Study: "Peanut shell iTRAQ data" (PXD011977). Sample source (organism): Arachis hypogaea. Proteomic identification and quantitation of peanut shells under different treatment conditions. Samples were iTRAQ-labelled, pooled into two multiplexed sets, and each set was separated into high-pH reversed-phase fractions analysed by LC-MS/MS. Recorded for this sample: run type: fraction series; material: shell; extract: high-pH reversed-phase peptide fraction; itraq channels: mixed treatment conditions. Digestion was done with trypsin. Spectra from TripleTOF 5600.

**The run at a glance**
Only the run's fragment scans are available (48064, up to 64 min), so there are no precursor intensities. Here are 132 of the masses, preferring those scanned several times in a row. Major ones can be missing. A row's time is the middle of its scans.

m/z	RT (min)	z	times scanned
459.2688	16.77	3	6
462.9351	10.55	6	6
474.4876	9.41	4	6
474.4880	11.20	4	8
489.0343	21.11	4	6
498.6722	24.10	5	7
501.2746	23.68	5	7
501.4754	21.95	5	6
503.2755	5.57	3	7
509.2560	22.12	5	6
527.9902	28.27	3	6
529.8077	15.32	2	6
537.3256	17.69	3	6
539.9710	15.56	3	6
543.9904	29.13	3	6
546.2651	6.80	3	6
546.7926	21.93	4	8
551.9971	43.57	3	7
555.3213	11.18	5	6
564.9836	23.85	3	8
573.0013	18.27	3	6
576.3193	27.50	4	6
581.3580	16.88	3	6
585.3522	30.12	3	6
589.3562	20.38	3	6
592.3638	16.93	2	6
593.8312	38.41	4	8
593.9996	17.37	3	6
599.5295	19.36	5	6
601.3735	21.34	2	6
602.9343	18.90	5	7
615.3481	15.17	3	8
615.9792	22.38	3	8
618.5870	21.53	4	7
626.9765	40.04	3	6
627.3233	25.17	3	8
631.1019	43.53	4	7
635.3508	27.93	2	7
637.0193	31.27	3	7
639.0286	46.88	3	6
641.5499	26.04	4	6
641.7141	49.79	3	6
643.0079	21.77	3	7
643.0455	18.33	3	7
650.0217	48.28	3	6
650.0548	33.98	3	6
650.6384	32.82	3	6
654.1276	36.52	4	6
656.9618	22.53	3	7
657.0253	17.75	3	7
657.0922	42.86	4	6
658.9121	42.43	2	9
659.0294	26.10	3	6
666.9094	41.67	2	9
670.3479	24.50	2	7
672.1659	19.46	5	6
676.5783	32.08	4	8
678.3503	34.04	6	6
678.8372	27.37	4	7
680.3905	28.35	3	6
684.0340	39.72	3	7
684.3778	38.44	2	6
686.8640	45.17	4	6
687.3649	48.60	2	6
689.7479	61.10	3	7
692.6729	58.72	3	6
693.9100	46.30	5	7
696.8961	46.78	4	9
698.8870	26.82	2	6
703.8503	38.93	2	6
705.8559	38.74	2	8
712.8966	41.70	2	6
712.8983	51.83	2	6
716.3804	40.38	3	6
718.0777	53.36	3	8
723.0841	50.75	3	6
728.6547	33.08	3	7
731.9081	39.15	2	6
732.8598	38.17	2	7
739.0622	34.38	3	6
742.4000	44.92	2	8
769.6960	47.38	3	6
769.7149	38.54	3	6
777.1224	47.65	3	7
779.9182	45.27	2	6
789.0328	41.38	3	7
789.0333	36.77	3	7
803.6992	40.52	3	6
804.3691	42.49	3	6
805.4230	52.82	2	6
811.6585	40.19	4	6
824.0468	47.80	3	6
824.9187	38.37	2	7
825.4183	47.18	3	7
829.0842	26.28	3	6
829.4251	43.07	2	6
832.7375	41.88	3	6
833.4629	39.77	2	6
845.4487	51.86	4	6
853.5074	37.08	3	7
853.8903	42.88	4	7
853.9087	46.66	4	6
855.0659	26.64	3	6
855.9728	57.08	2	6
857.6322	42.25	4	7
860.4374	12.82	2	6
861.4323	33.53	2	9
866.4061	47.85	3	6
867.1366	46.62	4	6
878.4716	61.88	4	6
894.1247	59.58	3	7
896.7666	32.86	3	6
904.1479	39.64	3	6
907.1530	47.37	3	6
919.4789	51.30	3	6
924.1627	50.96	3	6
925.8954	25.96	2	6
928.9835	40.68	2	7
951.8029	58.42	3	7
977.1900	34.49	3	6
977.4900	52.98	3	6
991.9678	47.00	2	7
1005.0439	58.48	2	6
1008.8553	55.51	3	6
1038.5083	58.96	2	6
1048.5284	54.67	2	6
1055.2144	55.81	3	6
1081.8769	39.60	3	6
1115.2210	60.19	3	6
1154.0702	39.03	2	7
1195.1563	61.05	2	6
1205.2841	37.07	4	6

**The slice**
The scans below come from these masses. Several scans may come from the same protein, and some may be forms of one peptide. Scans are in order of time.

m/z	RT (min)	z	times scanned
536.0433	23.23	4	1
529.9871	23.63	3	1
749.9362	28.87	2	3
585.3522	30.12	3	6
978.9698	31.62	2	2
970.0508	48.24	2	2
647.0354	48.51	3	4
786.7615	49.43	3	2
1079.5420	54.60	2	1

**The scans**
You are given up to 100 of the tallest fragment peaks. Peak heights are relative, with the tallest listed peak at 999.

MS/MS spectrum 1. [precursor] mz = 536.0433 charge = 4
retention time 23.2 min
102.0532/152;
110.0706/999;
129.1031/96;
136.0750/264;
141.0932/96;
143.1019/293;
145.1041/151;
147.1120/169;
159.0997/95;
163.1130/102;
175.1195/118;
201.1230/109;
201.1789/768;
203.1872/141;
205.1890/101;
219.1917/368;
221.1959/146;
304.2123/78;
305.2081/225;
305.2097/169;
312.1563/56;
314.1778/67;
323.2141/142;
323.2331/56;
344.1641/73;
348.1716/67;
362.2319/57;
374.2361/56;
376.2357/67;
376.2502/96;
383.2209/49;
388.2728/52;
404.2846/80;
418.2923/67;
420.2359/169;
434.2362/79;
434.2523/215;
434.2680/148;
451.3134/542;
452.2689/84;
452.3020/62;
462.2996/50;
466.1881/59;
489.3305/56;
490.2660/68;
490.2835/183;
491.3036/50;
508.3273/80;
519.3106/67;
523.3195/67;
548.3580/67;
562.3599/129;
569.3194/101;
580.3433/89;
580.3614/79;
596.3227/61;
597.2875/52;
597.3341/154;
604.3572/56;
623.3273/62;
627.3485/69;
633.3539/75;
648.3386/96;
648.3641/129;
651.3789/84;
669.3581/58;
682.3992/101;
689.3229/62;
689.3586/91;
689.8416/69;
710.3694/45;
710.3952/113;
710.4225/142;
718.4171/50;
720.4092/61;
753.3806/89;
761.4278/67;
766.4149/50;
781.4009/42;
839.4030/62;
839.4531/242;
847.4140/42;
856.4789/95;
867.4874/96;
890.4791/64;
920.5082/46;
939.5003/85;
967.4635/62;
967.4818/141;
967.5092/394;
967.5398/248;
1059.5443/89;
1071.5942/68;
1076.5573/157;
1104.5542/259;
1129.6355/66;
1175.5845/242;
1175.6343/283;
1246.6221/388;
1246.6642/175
Peptide candidates: {"(itraq8)-EYLEQHAAMLAEK(itraq8)": "99%"}
Ion assignments:
451.31,y1+
580.36,y2+
519.31,y7++
434.25,b1+
710.40,b3+
839.45,b4+
967.51,b5+
1104.55,b6+
1175.58,b7+
1246.62,b8+
781.40,b11++
562.36,y2-H2O+
374.24,y4-NH3++
569.32,a2+
682.40,a3+
939.50,a5+
1076.56,a6+
102.05,Imm-E
110.07,Imm-H
136.08,Imm-Y
305.21,intact tag

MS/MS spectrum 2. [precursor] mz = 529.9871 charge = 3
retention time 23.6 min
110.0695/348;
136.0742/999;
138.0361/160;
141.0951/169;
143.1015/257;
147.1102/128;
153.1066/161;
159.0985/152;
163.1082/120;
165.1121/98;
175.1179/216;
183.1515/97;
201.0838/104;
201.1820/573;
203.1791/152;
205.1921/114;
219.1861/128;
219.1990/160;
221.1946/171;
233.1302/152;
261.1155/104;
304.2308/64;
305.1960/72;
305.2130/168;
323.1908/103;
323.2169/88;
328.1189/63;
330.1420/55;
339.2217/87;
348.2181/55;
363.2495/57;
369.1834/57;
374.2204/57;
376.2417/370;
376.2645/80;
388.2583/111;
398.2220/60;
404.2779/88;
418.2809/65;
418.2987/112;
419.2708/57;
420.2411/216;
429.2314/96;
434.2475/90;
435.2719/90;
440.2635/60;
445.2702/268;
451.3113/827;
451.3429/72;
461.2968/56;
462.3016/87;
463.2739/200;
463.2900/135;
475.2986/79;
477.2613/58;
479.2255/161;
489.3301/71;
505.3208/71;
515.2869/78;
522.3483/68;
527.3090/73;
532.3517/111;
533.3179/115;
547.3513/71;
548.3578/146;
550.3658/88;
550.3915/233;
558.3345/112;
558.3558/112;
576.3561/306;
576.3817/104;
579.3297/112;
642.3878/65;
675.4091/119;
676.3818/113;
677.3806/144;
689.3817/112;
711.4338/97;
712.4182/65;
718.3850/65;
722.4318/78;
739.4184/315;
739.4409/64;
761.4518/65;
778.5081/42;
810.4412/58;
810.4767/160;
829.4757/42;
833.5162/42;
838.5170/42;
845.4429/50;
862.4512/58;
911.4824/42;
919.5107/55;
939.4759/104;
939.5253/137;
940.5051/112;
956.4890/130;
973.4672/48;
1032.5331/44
Peptide candidates: {"(itraq8)-ASLYAEVVK(itraq8)": "99%"}
Ion assignments:
451.31,y1+
550.39,y2+
778.51,y4+
463.27,b2+
576.36,b3+
739.42,b4+
810.48,b5+
939.53,b6+
445.27,b2-H2O+
558.36,b3-H2O+
711.43,a4+
136.07,Imm-Y
305.21,intact tag

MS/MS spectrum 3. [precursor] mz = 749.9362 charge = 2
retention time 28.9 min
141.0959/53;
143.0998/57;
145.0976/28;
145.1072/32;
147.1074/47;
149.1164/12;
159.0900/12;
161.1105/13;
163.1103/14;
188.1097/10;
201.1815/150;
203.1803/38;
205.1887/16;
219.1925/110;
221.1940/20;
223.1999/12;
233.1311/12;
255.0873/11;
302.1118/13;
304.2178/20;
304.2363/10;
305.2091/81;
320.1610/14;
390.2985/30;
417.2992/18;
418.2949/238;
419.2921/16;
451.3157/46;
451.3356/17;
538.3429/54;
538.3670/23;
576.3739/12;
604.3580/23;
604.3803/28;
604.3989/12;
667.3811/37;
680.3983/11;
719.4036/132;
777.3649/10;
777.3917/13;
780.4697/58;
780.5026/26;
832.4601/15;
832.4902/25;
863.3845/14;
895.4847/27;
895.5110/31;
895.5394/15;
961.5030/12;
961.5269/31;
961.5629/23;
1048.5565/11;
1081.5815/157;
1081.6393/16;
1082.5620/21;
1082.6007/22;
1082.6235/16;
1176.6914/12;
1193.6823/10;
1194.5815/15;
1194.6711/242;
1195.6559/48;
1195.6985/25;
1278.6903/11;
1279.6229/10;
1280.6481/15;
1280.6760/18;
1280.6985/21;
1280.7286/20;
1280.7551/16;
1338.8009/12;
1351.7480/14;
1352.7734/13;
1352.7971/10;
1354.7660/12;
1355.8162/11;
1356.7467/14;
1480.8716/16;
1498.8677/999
Peptide candidates: {"(itraq8)-IWDLESK(itraq8)": "99%"}
Ion assignments:
451.32,y1+
538.34,y2+
667.38,y3+
780.47,y4+
895.51,y5+
1081.58,y6+
418.29,b1+
604.38,b2+
719.40,b3+
832.49,b4+
961.53,b5+
1048.56,b6+
390.30,a1+
576.37,a2+
1498.87,parent+
159.09,Imm-W
305.21,intact tag

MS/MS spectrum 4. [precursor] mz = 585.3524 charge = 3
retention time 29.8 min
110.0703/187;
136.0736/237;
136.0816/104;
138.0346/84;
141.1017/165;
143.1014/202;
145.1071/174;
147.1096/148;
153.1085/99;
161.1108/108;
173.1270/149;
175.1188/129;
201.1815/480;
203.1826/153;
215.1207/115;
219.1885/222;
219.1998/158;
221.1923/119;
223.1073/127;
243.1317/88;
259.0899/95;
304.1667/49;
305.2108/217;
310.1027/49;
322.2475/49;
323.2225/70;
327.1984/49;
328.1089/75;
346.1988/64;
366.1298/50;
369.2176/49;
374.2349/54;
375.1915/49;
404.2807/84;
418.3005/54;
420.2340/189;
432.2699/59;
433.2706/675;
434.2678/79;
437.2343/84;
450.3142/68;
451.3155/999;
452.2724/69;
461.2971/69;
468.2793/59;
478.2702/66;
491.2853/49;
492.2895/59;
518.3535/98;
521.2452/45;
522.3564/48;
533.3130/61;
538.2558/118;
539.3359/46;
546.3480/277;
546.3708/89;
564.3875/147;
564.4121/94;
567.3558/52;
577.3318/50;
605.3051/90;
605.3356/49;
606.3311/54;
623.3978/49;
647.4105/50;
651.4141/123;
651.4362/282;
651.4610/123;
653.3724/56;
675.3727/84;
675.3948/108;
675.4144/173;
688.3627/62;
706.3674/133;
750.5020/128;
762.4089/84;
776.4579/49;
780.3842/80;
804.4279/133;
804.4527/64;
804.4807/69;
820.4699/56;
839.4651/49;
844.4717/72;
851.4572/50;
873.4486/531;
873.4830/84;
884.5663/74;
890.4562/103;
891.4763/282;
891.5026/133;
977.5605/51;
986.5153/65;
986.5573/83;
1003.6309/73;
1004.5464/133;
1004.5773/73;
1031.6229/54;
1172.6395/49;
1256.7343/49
Peptide candidates: {"(itraq8)-QIEESLVSLK(itraq8)": "99%"}
Ion assignments:
451.32,y1+
564.41,y2+
651.44,y3+
750.50,y4+
433.27,b1+
546.35,b2+
675.39,b3+
804.45,b4+
891.48,b5+
1004.55,b6+
873.45,b5-H2O+
986.56,b6-H2O+
1172.64,b8-H2O+
518.35,a2+
647.41,a3+
305.21,intact tag

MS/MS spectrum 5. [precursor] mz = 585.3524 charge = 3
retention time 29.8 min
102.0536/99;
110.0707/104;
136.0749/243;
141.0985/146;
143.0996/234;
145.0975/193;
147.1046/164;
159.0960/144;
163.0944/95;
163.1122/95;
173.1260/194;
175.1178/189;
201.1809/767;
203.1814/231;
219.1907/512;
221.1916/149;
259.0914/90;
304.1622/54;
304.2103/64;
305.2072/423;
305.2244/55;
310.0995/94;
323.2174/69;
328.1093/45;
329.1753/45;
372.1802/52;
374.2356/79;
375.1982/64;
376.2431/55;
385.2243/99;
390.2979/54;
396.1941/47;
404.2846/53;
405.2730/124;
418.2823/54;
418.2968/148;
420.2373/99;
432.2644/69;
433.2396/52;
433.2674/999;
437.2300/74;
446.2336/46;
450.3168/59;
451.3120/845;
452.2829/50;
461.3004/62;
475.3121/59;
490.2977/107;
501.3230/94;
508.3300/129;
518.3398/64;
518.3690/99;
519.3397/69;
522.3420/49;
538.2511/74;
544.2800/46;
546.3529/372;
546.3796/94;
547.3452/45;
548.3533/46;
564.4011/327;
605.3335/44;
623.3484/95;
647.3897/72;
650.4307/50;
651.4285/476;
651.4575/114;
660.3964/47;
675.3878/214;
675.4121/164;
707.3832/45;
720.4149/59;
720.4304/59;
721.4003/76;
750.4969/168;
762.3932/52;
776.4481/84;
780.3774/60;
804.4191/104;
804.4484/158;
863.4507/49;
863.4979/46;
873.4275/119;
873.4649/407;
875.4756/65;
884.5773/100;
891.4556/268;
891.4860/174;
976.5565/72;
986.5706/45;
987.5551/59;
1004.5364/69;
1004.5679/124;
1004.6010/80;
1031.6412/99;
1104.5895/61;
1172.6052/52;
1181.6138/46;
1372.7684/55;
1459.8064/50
Same precursor as scan 4 and at about the same time. Shared peaks include scan 4's b3+, b4+, b5+, b6+, y1+, y2+, y3+ and y4+.
Peptide candidates: {"(itraq8)-QIEESLVSLK(itraq8)": "99%"}
Ion assignments:
451.31,y1+
564.40,y2+
651.43,y3+
750.50,y4+
433.27,b1+
546.35,b2+
675.39,b3+
804.45,b4+
891.49,b5+
1004.57,b6+
873.46,b5-H2O+
405.27,a1+
518.37,a2+
647.39,a3+
976.56,a6+
102.05,Imm-E

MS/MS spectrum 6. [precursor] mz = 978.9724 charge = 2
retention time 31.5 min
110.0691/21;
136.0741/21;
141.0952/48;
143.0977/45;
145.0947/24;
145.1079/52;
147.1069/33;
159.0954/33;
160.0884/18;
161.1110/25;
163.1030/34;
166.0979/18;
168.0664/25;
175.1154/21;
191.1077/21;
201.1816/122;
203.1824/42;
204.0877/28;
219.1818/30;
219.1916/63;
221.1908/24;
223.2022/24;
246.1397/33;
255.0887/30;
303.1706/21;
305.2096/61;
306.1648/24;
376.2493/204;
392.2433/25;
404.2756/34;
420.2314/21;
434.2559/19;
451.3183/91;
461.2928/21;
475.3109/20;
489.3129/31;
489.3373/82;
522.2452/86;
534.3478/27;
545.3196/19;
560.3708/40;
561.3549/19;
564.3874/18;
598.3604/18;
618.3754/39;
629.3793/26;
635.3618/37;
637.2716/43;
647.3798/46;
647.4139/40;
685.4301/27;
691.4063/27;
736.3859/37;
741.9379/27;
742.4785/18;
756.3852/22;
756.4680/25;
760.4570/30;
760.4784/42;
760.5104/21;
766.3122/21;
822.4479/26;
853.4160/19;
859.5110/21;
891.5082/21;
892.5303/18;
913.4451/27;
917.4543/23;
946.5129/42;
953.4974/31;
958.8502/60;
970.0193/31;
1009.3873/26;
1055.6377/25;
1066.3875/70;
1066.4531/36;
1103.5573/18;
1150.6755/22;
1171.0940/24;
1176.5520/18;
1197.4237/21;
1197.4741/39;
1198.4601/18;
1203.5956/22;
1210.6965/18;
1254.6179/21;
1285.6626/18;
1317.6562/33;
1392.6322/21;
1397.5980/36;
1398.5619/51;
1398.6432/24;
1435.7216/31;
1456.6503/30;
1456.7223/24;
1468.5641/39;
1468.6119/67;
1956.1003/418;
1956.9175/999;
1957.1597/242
Peptide candidates: {"(itraq8)-AIASLMGGGEEDSEMR": "90%"}
Ion assignments:
306.16,y2+
522.25,y4+
637.27,y5+
766.31,y6+
1009.39,y9+
1197.47,y11+
1397.60,y13+
1468.61,y14+
376.25,b1+
489.34,b2+
560.37,b3+
647.41,b4+
760.48,b5+
1435.72,b12+
742.48,b5-H2O+

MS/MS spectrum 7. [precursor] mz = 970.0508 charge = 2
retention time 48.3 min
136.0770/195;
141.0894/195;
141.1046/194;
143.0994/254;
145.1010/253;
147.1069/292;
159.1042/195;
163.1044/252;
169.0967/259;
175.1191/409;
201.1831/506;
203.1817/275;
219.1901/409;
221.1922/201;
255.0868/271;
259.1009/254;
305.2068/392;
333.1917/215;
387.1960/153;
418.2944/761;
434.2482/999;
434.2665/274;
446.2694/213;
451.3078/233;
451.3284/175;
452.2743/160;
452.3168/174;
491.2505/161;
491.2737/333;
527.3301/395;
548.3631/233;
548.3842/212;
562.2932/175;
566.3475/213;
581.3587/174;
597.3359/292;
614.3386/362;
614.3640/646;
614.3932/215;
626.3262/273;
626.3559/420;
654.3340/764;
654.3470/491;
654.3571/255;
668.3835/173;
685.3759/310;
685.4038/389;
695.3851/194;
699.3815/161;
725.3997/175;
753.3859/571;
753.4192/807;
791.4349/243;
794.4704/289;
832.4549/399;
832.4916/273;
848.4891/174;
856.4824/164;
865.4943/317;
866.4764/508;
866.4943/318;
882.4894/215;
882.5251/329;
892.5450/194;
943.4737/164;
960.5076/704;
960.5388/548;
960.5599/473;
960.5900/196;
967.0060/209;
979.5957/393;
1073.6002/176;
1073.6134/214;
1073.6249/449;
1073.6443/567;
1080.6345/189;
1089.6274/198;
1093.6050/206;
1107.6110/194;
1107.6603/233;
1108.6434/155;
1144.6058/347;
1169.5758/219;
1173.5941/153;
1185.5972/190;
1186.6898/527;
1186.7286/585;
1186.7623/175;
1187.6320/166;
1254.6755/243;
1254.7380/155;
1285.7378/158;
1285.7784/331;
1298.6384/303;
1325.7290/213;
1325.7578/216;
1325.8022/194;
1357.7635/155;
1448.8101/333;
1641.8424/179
Peptide candidates: {"(itraq8)-EGYVLLQFAPAIASR": "99%"}
Ion assignments:
175.12,y1+
333.19,y3+
446.27,y4+
614.36,y6+
685.40,y7+
832.45,y8+
960.54,y9+
1073.61,y10+
1186.69,y11+
1285.78,y12+
1448.81,y13+
434.25,b1+
491.27,b2+
654.33,b3+
753.42,b4+
866.49,b5+
979.60,b6+
1325.73,b9+
597.34,y6-NH3+
668.38,y7-NH3+
848.49,b5-H2O+
1089.63,b7-H2O+
626.36,a3+
136.08,Imm-Y

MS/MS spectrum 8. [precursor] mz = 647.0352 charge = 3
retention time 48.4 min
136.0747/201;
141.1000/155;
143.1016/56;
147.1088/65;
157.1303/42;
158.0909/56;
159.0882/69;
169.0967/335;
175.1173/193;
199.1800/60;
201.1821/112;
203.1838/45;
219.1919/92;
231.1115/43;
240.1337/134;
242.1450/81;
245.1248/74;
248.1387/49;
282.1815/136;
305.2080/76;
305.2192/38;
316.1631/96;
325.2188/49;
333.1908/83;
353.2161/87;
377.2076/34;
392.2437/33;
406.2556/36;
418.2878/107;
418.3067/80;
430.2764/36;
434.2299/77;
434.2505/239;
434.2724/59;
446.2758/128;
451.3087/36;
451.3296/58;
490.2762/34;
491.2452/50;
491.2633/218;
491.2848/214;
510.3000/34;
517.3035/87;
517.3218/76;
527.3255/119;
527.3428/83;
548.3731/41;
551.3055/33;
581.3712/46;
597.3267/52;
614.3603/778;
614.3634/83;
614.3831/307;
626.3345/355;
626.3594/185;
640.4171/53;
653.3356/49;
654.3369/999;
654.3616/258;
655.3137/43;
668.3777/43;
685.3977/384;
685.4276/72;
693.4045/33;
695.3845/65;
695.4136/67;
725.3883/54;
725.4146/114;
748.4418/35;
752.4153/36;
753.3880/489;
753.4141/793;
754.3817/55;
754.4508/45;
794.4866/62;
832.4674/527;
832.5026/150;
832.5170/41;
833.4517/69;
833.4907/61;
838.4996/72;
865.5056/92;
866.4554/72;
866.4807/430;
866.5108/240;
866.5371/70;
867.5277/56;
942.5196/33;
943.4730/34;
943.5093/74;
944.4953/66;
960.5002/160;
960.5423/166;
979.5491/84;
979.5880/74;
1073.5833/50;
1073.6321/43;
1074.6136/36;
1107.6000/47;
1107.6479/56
The same neutral mass as scan 7, at another charge and at about the same time. Recurring here: scan 7's b6+, y1+, y3+, y4+, y6+, y7+, y8+ and y9+.
Peptide candidates: {"(itraq8)-EGYVLLQFAPAIASR": "99%"}
Ion assignments:
175.12,y1+
333.19,y3+
446.28,y4+
517.30,y5+
614.36,y6+
685.40,y7+
832.47,y8+
960.54,y9+
434.25,b1+
491.28,b2+
654.34,b3+
753.41,b4+
866.48,b5+
979.59,b6+
1107.65,b7+
158.09,y1-NH3+
245.12,y2-NH3+
316.16,y3-NH3+
597.33,y6-NH3+
668.38,y7-NH3+
942.52,y9-H2O+
943.51,y9-NH3+
406.26,a1+
626.33,a3+
725.41,a4+
838.50,a5+
169.10,internal AP
240.13,internal APA
282.18,internal PAI
353.22,internal APAI
136.07,Imm-Y

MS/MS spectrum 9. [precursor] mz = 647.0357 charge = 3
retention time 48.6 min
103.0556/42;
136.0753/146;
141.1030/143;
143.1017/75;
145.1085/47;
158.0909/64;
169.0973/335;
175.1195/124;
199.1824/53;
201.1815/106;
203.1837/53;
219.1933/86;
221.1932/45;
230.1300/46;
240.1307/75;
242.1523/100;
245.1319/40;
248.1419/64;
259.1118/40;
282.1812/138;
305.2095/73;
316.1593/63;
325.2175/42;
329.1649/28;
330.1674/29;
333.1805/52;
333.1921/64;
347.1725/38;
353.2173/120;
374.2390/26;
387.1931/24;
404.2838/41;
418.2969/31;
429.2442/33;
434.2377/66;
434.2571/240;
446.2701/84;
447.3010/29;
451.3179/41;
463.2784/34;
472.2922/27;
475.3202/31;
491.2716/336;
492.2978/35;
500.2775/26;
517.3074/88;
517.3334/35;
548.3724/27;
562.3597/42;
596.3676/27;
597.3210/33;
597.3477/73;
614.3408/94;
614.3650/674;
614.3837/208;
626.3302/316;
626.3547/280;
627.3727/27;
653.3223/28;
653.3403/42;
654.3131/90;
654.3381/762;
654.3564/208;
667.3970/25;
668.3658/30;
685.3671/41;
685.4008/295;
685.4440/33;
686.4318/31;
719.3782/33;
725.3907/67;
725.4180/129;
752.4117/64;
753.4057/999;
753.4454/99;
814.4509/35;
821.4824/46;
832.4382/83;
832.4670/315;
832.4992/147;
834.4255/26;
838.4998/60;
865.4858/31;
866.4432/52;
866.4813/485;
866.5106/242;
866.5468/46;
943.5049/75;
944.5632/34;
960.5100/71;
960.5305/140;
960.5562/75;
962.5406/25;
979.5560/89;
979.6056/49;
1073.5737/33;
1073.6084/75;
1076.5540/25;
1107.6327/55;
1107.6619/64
Same precursor as scan 8 and at about the same time. Shared peaks include scan 8's y1+, y3+, y4+, y5+, y6+, y7+, y8+ and y9+.
Peptide candidates: {"(itraq8)-EGYVLLQFAPAIASR": "99%"}
Ion assignments:
175.12,y1+
333.19,y3+
446.27,y4+
517.31,y5+
614.37,y6+
685.40,y7+
832.47,y8+
960.53,y9+
1073.61,y10+
434.26,b1+
491.27,b2+
654.34,b3+
753.41,b4+
866.48,b5+
1107.63,b7+
158.09,y1-NH3+
316.16,y3-NH3+
429.24,y4-NH3+
500.28,y5-NH3+
667.40,y7-H2O+
668.37,y7-NH3+
814.45,y8-H2O+
943.50,y9-NH3+
463.28,a2+
626.35,a3+
838.50,a5+
141.10,internal AP-CO
169.10,internal AP
282.18,internal PAI
347.17,internal QFA
353.22,internal APAI
136.08,Imm-Y
305.21,intact tag

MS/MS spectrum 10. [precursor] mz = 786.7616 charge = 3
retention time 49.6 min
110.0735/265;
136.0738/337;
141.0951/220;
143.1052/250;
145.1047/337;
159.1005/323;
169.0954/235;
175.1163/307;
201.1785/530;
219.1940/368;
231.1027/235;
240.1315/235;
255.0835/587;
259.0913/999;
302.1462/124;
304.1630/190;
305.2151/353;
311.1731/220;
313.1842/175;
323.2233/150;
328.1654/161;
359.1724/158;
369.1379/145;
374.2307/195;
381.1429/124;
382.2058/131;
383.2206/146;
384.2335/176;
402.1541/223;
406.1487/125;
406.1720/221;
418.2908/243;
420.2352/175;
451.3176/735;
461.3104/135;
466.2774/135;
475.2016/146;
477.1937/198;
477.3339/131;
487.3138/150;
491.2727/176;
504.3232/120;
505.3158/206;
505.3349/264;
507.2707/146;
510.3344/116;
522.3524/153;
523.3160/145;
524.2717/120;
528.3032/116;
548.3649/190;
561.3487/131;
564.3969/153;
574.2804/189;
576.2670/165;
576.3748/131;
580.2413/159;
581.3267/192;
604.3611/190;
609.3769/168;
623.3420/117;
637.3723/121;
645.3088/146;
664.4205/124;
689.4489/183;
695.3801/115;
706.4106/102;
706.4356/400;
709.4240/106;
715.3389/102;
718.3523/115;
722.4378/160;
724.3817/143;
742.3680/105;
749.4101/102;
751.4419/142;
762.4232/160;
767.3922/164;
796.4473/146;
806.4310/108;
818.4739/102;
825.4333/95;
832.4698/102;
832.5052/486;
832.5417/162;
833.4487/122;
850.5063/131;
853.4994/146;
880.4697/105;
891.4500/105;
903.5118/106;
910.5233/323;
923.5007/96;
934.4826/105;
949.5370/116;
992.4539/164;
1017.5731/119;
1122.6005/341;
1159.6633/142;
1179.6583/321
Peptide candidates: {"(itraq8)-SLPFTVTEGPDGFPLIHAR": "99%"}
Ion assignments:
175.12,y1+
383.22,y3+
609.38,y5+
706.44,y6+
853.50,y7+
910.52,y8+
1122.60,y10+
505.33,b2+
850.51,b5+
1179.66,b8+
487.31,b2-H2O+
477.33,a2+
110.07,Imm-H

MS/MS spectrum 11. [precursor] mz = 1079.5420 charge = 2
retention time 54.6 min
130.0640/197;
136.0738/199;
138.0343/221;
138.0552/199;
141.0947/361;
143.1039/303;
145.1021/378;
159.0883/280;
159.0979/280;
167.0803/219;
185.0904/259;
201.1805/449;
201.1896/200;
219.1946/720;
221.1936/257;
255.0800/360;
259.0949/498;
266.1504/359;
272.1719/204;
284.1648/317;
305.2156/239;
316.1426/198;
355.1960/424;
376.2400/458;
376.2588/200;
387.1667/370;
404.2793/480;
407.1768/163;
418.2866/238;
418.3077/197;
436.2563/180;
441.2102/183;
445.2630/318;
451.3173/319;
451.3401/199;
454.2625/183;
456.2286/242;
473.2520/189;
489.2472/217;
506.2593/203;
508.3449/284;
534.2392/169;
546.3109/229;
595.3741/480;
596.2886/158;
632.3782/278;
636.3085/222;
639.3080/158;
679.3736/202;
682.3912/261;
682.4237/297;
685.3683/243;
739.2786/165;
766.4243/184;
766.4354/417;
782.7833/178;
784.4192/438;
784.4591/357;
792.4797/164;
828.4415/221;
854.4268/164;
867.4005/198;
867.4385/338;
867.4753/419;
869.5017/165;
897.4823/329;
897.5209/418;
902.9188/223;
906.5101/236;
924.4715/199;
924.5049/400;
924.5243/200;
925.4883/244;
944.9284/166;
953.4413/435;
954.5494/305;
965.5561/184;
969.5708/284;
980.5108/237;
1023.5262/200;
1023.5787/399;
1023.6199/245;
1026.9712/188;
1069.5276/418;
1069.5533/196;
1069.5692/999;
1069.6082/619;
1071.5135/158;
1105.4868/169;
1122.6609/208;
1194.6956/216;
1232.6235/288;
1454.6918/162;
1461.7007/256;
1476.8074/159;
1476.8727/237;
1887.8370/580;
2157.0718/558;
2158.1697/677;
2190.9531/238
Peptide candidates: not identified

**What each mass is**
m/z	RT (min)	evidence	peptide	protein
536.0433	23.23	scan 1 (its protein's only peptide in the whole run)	(itraq8)-EYLEQHAAMLAEK(itraq8)	non-specific serine/threonine protein kinase (A0A445ENG4) (rests on one peptide)
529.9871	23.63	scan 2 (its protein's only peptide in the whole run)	(itraq8)-ASLYAEVVK(itraq8)	Nuclear pore protein (A0A445BYJ1) (rests on one peptide)
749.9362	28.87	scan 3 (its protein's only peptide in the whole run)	(itraq8)-IWDLESK(itraq8)	Uncharacterized protein (A0A444Z0X7) (rests on one peptide)
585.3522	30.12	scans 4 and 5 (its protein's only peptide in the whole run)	(itraq8)-QIEESLVSLK(itraq8)	Major facilitator superfamily (MFS) profile domain-containing protein (A0A445A9K9) (rests on one peptide)
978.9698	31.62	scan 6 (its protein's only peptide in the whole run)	(itraq8)-AIASLMGGGEEDSEMR	Glycosyltransferase (A0A444ZAI1) (rests on one peptide)
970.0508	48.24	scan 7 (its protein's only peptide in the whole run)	(itraq8)-EGYVLLQFAPAIASR	Single-stranded DNA-binding protein (A0A445DP24) (rests on one peptide)
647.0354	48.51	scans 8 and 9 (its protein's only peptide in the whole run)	(itraq8)-EGYVLLQFAPAIASR	Single-stranded DNA-binding protein (A0A445DP24) (rests on one peptide)
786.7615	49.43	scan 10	(itraq8)-SLPFTVTEGPDGFPLIHAR	Uncharacterized protein (A0A445CIH8)
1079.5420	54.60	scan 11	not assigned	-